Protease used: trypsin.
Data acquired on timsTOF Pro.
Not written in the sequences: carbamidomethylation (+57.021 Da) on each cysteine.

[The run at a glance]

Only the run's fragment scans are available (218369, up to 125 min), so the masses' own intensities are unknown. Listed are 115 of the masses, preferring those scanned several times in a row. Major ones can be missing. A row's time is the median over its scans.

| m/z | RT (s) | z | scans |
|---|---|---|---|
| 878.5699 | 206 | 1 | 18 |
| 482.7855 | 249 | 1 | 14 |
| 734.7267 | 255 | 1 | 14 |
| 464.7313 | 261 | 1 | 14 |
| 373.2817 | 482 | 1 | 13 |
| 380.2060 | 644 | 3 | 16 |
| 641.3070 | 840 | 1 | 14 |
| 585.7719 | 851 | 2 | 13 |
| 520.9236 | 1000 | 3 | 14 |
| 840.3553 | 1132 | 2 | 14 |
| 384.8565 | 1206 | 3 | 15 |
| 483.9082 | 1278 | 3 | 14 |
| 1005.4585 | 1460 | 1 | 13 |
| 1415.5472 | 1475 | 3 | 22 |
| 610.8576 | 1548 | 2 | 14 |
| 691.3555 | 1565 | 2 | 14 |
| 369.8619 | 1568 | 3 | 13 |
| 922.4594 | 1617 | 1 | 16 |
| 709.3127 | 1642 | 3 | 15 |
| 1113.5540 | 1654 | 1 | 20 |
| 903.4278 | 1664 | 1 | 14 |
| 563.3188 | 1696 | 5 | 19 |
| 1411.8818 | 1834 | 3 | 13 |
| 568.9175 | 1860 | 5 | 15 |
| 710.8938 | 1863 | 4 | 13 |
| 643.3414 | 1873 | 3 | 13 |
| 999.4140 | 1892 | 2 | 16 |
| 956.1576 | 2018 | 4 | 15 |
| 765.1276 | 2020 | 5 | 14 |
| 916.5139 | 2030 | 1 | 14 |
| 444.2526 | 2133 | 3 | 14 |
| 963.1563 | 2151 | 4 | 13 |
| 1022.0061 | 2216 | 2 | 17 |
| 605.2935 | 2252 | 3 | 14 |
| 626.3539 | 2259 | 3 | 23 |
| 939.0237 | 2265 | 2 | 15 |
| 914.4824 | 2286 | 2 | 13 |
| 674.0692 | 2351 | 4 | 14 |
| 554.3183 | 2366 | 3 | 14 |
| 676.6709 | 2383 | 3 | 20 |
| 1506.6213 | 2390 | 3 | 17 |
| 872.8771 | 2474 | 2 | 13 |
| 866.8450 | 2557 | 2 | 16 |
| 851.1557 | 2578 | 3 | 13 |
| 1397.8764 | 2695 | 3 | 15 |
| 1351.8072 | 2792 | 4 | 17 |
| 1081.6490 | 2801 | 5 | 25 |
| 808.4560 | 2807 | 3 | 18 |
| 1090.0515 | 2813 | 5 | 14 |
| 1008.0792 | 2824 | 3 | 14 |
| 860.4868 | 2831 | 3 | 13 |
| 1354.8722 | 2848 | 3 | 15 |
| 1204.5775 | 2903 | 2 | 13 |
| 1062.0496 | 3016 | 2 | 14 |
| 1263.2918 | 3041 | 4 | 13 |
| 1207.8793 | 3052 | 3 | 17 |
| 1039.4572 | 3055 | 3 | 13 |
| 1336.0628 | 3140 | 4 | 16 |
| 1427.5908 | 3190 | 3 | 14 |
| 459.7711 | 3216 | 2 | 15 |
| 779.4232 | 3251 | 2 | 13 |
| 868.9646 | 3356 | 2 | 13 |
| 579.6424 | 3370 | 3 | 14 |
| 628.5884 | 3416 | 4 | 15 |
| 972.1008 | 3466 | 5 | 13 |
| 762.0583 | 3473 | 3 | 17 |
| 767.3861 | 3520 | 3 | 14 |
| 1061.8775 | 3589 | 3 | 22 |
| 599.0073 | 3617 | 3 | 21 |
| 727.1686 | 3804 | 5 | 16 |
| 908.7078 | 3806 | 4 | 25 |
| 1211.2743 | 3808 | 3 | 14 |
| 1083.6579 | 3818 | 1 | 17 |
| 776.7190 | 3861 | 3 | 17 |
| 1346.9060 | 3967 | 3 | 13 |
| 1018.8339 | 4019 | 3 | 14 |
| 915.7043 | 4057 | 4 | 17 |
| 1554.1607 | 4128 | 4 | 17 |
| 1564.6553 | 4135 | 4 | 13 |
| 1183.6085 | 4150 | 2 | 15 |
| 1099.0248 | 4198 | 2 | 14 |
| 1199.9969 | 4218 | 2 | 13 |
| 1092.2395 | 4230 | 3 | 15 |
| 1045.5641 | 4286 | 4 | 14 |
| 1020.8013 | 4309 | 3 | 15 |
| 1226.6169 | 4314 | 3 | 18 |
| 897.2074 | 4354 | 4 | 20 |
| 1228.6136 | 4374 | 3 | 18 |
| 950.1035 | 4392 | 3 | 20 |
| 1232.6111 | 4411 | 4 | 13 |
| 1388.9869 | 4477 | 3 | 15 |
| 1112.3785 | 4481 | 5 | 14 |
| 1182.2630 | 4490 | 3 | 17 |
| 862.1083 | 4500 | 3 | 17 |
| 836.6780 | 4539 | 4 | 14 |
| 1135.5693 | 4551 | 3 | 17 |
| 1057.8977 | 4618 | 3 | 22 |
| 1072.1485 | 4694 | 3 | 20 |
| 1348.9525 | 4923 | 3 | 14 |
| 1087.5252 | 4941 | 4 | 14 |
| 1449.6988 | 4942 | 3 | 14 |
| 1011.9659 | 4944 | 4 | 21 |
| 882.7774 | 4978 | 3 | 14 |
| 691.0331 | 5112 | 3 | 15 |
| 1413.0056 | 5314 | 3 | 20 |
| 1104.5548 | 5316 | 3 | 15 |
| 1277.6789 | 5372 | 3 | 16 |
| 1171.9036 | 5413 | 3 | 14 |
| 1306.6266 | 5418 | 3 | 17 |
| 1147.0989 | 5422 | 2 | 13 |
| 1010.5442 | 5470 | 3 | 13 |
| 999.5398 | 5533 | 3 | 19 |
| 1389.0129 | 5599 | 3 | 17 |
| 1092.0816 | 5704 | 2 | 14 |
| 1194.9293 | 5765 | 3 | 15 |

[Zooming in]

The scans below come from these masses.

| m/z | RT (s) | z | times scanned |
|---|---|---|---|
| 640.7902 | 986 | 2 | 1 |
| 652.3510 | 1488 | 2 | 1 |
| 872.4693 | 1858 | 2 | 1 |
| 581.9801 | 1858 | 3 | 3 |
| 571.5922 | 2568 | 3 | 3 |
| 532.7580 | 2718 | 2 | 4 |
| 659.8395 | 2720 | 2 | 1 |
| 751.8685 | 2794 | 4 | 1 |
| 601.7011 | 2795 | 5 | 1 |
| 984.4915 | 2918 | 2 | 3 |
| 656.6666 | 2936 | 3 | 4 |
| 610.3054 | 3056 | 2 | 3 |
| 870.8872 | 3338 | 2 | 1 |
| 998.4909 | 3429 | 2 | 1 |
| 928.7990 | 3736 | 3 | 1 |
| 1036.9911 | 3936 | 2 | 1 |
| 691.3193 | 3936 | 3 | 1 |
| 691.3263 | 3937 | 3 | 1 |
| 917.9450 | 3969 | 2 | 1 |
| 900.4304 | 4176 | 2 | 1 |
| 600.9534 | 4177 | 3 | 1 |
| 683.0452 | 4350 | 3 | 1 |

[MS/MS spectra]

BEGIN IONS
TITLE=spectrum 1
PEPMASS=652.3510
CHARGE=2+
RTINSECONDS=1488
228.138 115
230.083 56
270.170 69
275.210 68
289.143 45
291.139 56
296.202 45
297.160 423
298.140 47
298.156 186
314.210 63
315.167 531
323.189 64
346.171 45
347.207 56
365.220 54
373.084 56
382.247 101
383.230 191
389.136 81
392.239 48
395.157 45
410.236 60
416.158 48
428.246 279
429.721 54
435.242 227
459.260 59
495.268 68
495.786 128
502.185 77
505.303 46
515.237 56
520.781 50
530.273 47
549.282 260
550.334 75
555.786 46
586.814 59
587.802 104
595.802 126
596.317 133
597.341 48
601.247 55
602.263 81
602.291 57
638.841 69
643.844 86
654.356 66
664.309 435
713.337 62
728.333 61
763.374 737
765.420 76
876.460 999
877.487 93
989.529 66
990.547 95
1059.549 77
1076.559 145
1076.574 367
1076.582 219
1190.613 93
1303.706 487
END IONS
Assignments:
275.21  y2
435.24  y3
549.28  y4
664.31  y5
763.37  y6
876.46  y7
989.53  y8
495.27  y8^2+
1076.57  y9
1190.61  y10
595.80  y10^2+
228.14  b2
315.17  b3
428.25  b4
429.72  y7-H2O^2+
1059.55  y9-NH3
530.27  y9-NH3^2+
586.81  y10-H2O^2+
297.16  b3-H2O
298.14  b3-NH3
410.24  b4-H2O
643.84  parent-NH3^2+
1303.71  parent
First choice: INSIIVDNCKK
Est. probability: 99%

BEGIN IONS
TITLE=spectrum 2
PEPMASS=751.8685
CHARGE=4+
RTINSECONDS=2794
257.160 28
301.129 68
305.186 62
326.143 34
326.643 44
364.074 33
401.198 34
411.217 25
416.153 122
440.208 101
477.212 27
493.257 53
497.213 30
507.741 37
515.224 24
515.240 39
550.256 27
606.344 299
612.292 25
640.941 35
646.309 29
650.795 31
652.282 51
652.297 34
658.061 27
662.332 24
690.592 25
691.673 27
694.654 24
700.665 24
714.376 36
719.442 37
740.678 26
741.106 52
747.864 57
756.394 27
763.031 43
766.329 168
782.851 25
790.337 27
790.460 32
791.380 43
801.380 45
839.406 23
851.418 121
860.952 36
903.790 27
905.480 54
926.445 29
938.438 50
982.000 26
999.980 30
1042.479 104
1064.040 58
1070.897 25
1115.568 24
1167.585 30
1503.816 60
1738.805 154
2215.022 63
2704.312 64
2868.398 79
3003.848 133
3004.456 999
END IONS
Assignments:
305.19  y3
301.13  b2
416.15  b3
515.22  b4
652.28  b5
326.64  b5^2+
766.33  b6
440.21  b7^2+
1042.48  b8
550.26  b9^2+
1738.81  b14
646.31  b16^3+
700.67  b17^3+
2215.02  b18
1167.59  y21-NH3^2+
497.21  b4-H2O
326.14  internal-SHT
First choice: HYDVHNLYGWSHTKPTYDALLSVTGK as its M+2 isotope
Est. probability: 99%

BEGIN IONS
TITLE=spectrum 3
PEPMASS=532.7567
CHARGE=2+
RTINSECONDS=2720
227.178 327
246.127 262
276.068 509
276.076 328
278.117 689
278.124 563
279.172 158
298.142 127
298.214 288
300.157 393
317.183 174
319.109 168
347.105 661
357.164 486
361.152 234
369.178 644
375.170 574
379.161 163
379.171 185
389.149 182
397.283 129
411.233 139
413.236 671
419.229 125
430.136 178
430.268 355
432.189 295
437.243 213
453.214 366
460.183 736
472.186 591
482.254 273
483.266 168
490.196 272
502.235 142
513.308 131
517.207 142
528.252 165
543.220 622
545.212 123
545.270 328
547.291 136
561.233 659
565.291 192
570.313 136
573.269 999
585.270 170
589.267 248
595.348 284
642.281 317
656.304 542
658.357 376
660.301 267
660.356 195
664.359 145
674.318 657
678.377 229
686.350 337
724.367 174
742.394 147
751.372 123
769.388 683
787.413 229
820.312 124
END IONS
Assignments:
278.12  y2
379.16  y3
227.18  b2
298.21  b3
413.24  b4
573.27  b5
686.35  b6
787.41  b7
361.15  y3-H2O
769.39  b7-H2O
545.27  a5
658.36  a6
300.16  internal-LAD
375.17  internal-CIT
389.15  internal-DCI
460.18  internal-LADC
490.20  internal-DCIT
First choice: LLADCITVC
Est. probability: 98%

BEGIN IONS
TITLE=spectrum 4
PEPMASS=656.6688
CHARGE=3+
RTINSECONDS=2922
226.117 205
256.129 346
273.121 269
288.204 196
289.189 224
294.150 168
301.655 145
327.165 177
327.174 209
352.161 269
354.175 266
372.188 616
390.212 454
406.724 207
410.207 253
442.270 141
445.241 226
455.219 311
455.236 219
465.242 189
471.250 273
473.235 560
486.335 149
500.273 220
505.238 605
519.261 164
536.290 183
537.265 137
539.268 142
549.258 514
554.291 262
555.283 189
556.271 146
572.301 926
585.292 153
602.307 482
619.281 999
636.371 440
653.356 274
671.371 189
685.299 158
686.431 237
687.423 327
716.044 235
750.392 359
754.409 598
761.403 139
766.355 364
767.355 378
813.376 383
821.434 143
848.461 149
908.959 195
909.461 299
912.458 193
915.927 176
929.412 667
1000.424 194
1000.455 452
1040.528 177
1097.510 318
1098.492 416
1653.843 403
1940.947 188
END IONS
Assignments:
390.21  y3
505.24  y4
619.28  y5
766.36  y6
929.41  y7
1000.46  y8
1097.51  y9
549.26  y9^2+
473.24  b5
572.30  b6
671.37  b7
455.22  b5-H2O
554.29  b6-H2O
555.28  b6-NH3
653.36  b7-H2O
754.41  b8-H2O
445.24  a5
273.12  internal-SNA
372.19  internal-VSNA
First choice: TVSNAVVTVPAYFNDSQR
Est. probability: 99%

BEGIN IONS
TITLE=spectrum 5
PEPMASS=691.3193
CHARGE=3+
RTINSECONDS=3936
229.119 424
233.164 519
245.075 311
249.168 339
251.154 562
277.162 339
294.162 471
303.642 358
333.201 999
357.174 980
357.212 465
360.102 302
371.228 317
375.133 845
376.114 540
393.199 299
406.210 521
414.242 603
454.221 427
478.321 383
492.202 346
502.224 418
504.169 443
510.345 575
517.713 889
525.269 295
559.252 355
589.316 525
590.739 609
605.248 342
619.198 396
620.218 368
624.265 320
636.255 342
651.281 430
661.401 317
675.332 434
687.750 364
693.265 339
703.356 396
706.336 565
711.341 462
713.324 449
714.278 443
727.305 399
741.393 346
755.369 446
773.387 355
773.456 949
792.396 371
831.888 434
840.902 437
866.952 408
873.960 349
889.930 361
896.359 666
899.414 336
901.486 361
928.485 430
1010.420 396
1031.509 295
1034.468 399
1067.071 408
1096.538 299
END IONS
Assignments:
510.35  y4
901.49  y7
589.32  y9^2+
711.34  y11^2+
840.90  y13^2+
651.28  b5
831.89  y13-H2O^2+
502.22  b4-H2O
First choice: YLDQMEDLYEDFHIIK
Est. probability: 90%

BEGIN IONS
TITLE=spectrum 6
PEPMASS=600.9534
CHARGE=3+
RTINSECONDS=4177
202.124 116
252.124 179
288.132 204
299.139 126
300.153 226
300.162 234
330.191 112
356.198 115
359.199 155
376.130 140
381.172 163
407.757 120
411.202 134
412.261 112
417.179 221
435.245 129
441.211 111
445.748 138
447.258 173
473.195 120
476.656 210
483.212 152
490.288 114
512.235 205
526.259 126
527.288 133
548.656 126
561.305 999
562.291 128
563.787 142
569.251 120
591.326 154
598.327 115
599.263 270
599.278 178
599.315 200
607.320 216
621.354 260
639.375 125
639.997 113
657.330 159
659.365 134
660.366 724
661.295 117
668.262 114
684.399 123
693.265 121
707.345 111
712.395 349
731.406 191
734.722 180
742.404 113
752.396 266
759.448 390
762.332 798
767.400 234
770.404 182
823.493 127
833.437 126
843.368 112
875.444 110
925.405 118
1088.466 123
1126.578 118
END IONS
Assignments:
512.24  y4
599.26  y5
762.33  y6
925.41  y7
1088.47  y8
300.15  b3
599.32  b5
712.40  b6
First choice: GLEWIIYYYSDSYK as its M+1 isotope
Est. probability: 99%

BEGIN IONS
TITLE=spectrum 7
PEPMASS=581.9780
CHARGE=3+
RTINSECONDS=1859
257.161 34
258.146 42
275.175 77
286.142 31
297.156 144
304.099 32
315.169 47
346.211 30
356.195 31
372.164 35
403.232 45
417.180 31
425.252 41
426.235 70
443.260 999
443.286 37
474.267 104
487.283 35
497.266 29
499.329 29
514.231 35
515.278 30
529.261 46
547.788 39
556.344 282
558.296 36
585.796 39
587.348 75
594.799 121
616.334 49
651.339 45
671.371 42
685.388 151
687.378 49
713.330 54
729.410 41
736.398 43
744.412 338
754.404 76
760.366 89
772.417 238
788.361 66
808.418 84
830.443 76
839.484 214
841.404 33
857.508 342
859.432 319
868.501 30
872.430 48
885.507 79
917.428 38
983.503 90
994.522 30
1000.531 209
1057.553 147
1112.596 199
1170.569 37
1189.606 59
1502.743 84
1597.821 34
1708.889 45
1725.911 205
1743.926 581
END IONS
Assignments:
275.18  y2
346.21  y3
443.26  y4
1502.74  y14
808.42  y15^2+
499.33  b4
556.34  b5
685.39  b6
594.80  b11^2+
651.34  b12^2+
1597.82  b15
257.16  y2-H2O
258.15  y2-NH3
425.25  y4-H2O
426.24  y4-NH3
1170.57  b11-H2O
585.80  b11-H2O^2+
1743.93  parent
286.14  internal-IDG
297.16  internal-PAQ
First choice: KLEKGEAIDGM[+15.9949]IPAQK
Est. probability: 99%

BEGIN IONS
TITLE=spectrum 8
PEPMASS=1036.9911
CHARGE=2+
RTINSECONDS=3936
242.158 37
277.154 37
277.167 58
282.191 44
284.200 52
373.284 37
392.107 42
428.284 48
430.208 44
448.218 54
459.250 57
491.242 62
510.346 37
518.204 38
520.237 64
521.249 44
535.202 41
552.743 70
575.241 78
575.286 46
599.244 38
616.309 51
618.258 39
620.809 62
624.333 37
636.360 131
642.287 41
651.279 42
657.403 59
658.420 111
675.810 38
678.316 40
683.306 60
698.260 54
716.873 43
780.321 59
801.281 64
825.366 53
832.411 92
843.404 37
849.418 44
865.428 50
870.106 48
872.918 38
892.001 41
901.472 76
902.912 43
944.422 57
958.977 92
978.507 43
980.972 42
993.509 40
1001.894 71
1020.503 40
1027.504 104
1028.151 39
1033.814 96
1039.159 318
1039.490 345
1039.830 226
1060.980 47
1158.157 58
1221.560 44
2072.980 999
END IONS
Assignments:
373.28  y3
510.35  y4
657.40  y5
901.47  y7
277.15  b2
520.24  b4
651.28  b5
780.32  b6
First choice: YLDQMEDLYEDFHIIK as its M+1 isotope
Est. probability: 90%

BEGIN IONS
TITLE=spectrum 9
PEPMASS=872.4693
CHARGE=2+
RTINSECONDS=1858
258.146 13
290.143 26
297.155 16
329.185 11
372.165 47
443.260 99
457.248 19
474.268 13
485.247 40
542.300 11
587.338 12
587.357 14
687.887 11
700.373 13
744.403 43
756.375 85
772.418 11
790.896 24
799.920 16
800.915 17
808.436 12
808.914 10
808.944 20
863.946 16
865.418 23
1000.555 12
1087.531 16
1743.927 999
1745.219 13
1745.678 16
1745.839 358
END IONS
Assignments:
443.26  y4
808.44  y15^2+
258.15  y2-NH3
329.19  y3-NH3
799.92  y15-NH3^2+
790.90  b15-NH3^2+
863.95  parent-NH3^2+
1743.93  parent
808.94  y15^2+ 13C
First choice: KLEKGEAIDGM[+15.9949]IPAQK
Est. probability: 60%
Close rivals: QLSQELQAEKQKTGR, 10%
Likely interfering peptide: YAHLSSEQNEIAIDR (2+, m/z 873.43): y2 290.14, b3 372.17, y4 474.27, b4 485.25, y9 1087.53

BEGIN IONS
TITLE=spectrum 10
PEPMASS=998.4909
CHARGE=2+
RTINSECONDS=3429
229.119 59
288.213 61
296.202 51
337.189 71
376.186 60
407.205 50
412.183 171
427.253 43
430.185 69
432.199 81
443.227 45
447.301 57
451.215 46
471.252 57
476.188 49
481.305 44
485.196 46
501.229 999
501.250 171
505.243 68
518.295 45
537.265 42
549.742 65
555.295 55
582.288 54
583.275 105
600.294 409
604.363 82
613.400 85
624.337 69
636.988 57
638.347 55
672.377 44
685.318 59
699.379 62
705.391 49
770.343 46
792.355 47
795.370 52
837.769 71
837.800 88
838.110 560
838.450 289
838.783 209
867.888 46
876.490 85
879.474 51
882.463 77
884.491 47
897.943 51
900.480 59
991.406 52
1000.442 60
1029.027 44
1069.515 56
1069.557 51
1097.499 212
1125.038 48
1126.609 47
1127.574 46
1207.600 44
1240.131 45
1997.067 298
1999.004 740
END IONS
Assignments:
505.24  y4
1000.44  y8
1097.50  y9
229.12  b2
430.19  b4
501.23  b5
600.29  b6
699.38  b7
412.18  b4-H2O
582.29  b6-H2O
583.28  b6-NH3
882.46  b9-NH3
First choice: [+27.9949]-TVSNAVVTVPAYFNDSQR
Est. probability: 40%

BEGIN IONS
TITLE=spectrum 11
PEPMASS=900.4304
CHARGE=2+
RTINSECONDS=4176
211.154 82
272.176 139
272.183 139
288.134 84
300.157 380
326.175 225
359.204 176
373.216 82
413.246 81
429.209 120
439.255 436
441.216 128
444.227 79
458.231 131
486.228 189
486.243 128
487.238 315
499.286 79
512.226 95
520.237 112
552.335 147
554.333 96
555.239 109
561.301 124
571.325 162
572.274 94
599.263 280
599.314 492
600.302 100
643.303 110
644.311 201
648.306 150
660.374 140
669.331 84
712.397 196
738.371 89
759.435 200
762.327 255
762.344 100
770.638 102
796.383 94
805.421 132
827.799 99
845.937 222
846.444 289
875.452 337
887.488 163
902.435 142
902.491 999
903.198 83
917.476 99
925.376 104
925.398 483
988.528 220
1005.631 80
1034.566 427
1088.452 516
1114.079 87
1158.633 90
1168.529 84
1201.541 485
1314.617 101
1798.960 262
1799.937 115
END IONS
Assignments:
512.23  y4
599.26  y5
762.33  y6
925.40  y7
1088.45  y8
1201.54  y9
1314.62  y10
300.16  b3
486.23  b4
599.31  b5
712.40  b6
875.45  b7
571.33  a5
429.21  internal-LEW
First choice: GLEWIIYYYSDSYK
Est. probability: 99%

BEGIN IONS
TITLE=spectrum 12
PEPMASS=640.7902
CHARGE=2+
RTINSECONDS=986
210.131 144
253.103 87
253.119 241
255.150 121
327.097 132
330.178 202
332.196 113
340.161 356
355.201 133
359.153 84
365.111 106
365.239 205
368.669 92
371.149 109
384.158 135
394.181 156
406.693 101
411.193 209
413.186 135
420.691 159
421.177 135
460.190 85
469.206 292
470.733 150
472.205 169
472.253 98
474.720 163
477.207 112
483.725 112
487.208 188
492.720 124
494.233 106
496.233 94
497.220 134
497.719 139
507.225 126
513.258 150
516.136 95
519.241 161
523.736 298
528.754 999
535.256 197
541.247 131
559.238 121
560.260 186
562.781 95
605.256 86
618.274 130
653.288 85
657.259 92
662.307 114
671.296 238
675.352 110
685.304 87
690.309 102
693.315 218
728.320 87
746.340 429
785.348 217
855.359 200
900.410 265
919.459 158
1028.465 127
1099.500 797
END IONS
Assignments:
253.12  y2
535.26  y5
693.32  y7
359.15  b3
487.21  b4
746.34  b7
900.41  b9
1028.47  b10
1099.50  b11
421.18  y4-NH3
469.21  b4-H2O
671.30  b6-H2O
728.32  b7-H2O
413.19  b8-H2O^2+
541.25  b11-H2O^2+
340.16  internal-GPGQ
First choice: DKDQTTGPGQAY
Est. probability: 99%

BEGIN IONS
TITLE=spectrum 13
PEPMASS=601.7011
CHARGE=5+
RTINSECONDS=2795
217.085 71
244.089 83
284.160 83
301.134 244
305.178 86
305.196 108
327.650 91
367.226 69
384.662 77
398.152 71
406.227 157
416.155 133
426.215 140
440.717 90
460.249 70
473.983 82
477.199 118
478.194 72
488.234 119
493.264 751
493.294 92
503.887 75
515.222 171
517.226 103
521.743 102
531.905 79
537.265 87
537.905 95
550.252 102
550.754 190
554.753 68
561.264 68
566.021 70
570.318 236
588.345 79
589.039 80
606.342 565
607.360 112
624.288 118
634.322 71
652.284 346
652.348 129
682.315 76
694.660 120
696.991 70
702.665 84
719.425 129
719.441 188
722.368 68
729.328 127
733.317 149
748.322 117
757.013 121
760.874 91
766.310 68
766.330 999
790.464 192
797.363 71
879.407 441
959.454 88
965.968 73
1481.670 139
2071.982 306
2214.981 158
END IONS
Assignments:
305.18  y3
301.13  b2
416.16  b3
515.22  b4
652.28  b5
766.33  b6
879.41  b7
521.74  b8^2+
550.25  b9^2+
503.89  b12^3+
2214.98  b18
398.15  b3-H2O
748.32  b6-H2O
797.36  b13-NH3^2+
624.29  a5
477.20  internal-PTYD
550.75  b9^2+ 13C
First choice: HYDVHNLYGWSHTKPTYDALLSVTGK as its M+2 isotope
Est. probability: 90%

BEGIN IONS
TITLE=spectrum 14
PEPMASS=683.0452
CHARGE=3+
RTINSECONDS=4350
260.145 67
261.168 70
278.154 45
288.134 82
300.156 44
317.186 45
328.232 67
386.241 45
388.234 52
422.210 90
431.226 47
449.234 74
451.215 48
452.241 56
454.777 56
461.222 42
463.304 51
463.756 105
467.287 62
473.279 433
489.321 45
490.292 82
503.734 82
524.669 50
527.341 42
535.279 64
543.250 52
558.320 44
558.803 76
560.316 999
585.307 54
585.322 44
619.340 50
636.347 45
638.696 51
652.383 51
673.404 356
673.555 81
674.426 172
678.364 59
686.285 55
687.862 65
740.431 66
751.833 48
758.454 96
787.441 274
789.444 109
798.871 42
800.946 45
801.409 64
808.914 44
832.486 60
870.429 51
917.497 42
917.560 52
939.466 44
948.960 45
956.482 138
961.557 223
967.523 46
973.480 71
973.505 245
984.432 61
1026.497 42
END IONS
Assignments: no ion series assigned
First choice: unknown

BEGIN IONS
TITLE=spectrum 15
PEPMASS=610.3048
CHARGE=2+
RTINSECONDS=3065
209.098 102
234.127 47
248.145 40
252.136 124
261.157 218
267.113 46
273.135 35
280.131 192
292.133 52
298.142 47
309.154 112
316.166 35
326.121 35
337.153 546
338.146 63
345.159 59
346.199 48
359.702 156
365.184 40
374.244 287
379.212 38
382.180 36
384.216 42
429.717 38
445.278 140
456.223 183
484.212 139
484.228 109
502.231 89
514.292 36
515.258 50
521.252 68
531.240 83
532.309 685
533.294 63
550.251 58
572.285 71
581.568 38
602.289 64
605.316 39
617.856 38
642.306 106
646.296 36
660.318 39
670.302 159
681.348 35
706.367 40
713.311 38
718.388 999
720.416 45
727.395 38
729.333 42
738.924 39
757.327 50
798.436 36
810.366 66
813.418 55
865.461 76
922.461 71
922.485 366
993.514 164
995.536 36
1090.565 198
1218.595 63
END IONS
Assignments:
261.16  y3
374.24  y4
445.28  y5
532.31  y6
718.39  y7
359.70  y7^2+
865.46  y8
922.49  y9
993.51  y10
1090.57  y11
298.14  b3
502.23  b5
514.29  y6-H2O
280.13  b3-H2O
337.15  b4-H2O
484.21  b5-H2O
670.30  b6-H2O
757.33  b7-H2O
345.16  internal-WSA
First choice: EPAGFWSALGGK
Est. probability: 99%

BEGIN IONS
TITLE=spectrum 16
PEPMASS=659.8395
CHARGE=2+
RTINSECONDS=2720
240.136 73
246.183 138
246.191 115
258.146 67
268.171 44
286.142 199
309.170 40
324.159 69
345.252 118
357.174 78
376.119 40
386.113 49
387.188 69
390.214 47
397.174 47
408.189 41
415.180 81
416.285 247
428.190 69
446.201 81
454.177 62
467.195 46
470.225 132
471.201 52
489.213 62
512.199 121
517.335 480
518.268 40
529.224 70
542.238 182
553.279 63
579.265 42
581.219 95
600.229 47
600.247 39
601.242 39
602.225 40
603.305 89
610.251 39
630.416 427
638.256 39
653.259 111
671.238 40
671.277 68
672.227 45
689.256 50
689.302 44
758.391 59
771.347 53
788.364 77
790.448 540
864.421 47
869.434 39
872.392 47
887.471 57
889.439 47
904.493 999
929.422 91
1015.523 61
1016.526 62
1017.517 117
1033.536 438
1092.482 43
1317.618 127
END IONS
Assignments:
246.18  y2
345.25  y3
416.29  y4
517.34  y5
630.42  y6
790.45  y7
904.49  y8
1033.54  y9
286.14  b3
415.18  b4
529.22  b5
689.26  b6
887.47  y8-NH3
1015.52  y9-H2O
1016.53  y9-NH3
397.17  b4-H2O
512.20  b5-NH3
671.24  b6-H2O
672.23  b6-NH3
258.15  a3
387.19  a4
357.17  internal-IEN
489.21  internal-NCLT
First choice: GDIENCLTAVVK
Est. probability: 99%

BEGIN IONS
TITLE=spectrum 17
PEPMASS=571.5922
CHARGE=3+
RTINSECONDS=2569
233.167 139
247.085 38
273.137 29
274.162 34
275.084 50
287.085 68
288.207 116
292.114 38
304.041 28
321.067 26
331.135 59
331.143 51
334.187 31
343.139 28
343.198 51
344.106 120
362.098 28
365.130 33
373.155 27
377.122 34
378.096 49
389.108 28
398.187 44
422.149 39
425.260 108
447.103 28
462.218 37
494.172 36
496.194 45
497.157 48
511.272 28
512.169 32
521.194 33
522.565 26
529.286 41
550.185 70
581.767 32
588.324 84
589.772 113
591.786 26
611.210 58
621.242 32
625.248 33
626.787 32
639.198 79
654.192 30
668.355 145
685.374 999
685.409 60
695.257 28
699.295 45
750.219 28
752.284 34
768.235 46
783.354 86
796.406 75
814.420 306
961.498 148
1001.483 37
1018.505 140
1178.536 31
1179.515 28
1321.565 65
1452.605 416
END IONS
Assignments:
288.21  y2
425.26  y3
588.32  y4
685.37  y5
343.20  y5^2+
814.42  y6
961.50  y7
1018.51  y8
1178.54  y9
589.77  y9^2+
1452.61  y12
783.35  y13^2+
695.26  b6
752.28  b7
668.36  y5-NH3
796.41  y6-H2O
1001.48  y8-NH3
233.17  a2
321.07  internal-CC
494.17  internal-CGFE
First choice: FIGGCCGFEPYHIR
Est. probability: 99%

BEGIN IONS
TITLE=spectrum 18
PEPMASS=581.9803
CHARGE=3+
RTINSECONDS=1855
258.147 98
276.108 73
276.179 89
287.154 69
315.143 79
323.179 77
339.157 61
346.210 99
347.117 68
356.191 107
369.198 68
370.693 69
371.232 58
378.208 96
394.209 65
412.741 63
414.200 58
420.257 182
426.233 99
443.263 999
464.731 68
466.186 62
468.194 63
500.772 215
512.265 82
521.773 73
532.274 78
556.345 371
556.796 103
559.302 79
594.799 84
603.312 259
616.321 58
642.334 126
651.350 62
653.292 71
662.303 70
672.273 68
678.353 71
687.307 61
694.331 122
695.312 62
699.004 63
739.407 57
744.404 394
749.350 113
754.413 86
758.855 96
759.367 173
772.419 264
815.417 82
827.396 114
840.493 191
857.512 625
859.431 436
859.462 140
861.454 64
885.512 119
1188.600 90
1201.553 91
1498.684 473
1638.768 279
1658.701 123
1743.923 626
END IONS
Same precursor as scan 7 and at about the same time. Recurring here: scan 7's b5, b11^2+, b12^2+, y3 and y4.
Assignments:
346.21  y3
443.26  y4
371.23  b3
556.35  b5
1188.60  b11
594.80  b11^2+
651.35  b12^2+
258.15  y2-NH3
426.23  y4-NH3
521.77  y10-NH3^2+
678.35  y13-H2O^2+
739.41  b7-NH3
642.33  b12-H2O^2+
First choice: KLEKGEAIDGM[+15.9949]IPAQK
Est. probability: 90%

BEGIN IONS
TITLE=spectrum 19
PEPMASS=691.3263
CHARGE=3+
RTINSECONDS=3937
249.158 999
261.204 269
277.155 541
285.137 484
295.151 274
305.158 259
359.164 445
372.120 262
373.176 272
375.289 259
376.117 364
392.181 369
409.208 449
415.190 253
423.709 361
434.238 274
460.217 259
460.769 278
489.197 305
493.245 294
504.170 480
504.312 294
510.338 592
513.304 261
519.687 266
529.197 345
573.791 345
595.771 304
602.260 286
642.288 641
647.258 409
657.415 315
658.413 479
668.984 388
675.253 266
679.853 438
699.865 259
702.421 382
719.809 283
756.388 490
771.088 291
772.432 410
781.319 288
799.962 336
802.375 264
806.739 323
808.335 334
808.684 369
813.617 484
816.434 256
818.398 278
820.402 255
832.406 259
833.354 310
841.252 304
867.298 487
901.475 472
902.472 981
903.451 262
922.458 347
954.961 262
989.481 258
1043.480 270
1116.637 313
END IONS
Assignments:
510.34  y4
657.42  y5
772.43  y6
901.48  y7
954.96  y15^2+
277.16  b2
392.18  b3
249.16  a2
First choice: YLDQMEDLYEDFHIIK
Est. probability: 90%

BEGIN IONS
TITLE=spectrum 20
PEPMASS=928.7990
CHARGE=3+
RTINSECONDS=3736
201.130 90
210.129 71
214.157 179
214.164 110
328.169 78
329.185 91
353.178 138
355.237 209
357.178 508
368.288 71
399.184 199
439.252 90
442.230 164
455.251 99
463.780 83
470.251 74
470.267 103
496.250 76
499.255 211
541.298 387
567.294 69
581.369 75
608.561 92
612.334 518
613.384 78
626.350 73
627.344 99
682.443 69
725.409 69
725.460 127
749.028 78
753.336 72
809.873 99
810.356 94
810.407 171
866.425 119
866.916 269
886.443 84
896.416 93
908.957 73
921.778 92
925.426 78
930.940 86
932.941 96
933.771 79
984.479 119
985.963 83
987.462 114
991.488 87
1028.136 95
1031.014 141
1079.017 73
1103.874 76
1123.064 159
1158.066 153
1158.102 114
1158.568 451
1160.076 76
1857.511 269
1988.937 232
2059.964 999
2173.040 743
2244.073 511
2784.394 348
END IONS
Assignments:
353.18  y6^2+
984.48  y9
809.87  y14^2+
866.43  y15^2+
930.94  y16^2+
1988.94  y17
2059.96  y18
2173.04  y19
2244.07  y20
1158.07  y21^2+
357.18  b3
470.27  b4
541.30  b5
612.33  b6
725.41  b7
985.96  y17-H2O^2+
329.19  a3
442.23  internal-EQIA
First choice: VEQIAAIAQELNELDYHAASSINER
Est. probability: 90%

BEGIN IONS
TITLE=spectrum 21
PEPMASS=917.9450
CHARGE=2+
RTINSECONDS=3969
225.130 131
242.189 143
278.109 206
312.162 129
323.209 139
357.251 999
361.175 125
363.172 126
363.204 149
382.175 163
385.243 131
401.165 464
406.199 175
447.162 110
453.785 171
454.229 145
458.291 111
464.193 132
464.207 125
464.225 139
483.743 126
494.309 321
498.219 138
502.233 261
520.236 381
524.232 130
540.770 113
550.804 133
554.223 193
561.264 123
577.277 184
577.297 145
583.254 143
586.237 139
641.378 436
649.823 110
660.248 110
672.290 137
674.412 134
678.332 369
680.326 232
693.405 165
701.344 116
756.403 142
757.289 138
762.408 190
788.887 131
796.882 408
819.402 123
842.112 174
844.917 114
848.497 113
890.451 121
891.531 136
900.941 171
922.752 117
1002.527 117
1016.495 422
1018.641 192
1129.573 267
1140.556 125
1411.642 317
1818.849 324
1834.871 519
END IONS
Assignments:
357.25  y3
494.31  y4
641.38  y5
756.40  y6
1016.50  y8
1129.57  y9
796.88  y12^2+
406.20  b3
520.24  b4
819.40  b6
649.82  y10-NH3^2+
844.92  y13-NH3^2+
502.23  b4-H2O
464.19  internal-YNW
577.28  internal-LYNW
First choice: ELYNWLEMDFHPLK
Est. probability: 99%

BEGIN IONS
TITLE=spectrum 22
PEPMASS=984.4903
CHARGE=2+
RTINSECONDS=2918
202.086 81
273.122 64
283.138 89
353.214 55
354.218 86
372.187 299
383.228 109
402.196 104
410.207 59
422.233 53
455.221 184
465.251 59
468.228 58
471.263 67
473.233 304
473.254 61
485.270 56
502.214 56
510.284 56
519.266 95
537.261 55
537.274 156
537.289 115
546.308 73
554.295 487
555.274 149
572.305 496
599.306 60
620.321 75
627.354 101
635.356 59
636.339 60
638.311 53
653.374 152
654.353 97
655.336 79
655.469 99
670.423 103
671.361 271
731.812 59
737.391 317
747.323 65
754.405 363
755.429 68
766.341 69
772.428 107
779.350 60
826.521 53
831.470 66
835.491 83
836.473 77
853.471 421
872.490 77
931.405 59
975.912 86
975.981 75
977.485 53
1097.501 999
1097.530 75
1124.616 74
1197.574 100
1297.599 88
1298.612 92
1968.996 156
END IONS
The same neutral mass as scan 4, at another charge and at about the same time. Recurring here: scan 4's b5, b6, b7, y6 and y9.
Assignments:
766.34  y6
1097.50  y9
1297.60  y11
402.20  b4
473.23  b5
572.31  b6
671.36  b7
772.43  b8
455.22  b5-H2O
554.30  b6-H2O
555.27  b6-NH3
653.37  b7-H2O
654.35  b7-NH3
754.41  b8-H2O
853.47  b9-H2O
975.98  parent-NH3^2+
372.19  internal-VSNA
1298.61  y11 13C
First choice: TVSNAVVTVPAYFNDSQR
Est. probability: 90%

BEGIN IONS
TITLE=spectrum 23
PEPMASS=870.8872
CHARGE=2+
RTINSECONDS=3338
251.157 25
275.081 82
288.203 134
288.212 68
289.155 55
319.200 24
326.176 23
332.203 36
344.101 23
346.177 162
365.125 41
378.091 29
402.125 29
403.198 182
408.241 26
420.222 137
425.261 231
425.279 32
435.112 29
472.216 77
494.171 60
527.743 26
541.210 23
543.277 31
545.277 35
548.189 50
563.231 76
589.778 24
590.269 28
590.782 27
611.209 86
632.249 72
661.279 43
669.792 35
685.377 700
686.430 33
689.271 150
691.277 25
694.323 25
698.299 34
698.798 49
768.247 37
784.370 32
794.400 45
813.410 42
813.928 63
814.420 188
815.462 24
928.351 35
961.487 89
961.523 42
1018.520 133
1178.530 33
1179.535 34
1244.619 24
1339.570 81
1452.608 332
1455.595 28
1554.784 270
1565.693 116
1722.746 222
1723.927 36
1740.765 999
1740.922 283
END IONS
Relative to scan 17, the neutral mass is about 28.01 Da heavier. Shared peaks include scan 17's y3, y5, y6, y7, y8, y9, y9^2+ and y12.
Assignments:
288.20  y2
425.26  y3
685.38  y5
814.42  y6
961.49  y7
1018.52  y8
1178.53  y9
589.78  y9^2+
669.79  y10^2+
698.30  y11^2+
1452.61  y12
1565.69  y13
289.16  b2
346.18  b3
403.20  b4
563.23  b5
408.24  y3-NH3
661.28  y10-NH3^2+
1740.77  parent
275.08  internal-GGC
365.13  internal-CGF
378.09  internal-GCC
435.11  internal-GGCC
494.17  internal-CGFE
698.80  y11^2+ 13C
1179.54  y9 13C
First choice: [+27.9949]-FIGGCCGFEPYHIR
Est. probability: 90%

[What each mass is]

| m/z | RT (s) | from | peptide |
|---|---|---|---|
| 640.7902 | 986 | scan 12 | DKDQTTGPGQAY |
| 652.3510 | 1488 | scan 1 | INSIIVDNCKK |
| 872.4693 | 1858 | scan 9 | KLEKGEAIDGM[+15.9949]IPAQK (uncertain) |
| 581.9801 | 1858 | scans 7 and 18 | KLEKGEAIDGM[+15.9949]IPAQK |
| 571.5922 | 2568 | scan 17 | FIGGCCGFEPYHIR |
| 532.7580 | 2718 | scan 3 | LLADCITVC |
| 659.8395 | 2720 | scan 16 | GDIENCLTAVVK |
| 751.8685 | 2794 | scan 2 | HYDVHNLYGWSHTKPTYDALLSVTGK as its M+2 isotope |
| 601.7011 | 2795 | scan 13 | HYDVHNLYGWSHTKPTYDALLSVTGK as its M+2 isotope |
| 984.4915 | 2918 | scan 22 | TVSNAVVTVPAYFNDSQR |
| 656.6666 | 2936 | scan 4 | TVSNAVVTVPAYFNDSQR |
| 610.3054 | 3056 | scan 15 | EPAGFWSALGGK |
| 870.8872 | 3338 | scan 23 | [+27.9949]-FIGGCCGFEPYHIR |
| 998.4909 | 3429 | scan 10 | [+27.9949]-TVSNAVVTVPAYFNDSQR (only a guess) |
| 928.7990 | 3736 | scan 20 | VEQIAAIAQELNELDYHAASSINER |
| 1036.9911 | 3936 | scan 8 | YLDQMEDLYEDFHIIK as its M+1 isotope |
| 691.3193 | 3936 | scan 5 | YLDQMEDLYEDFHIIK |
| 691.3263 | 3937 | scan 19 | YLDQMEDLYEDFHIIK |
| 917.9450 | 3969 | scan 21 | ELYNWLEMDFHPLK |
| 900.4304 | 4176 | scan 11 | GLEWIIYYYSDSYK |
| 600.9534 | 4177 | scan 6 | GLEWIIYYYSDSYK as its M+1 isotope |
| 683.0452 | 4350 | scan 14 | unknown |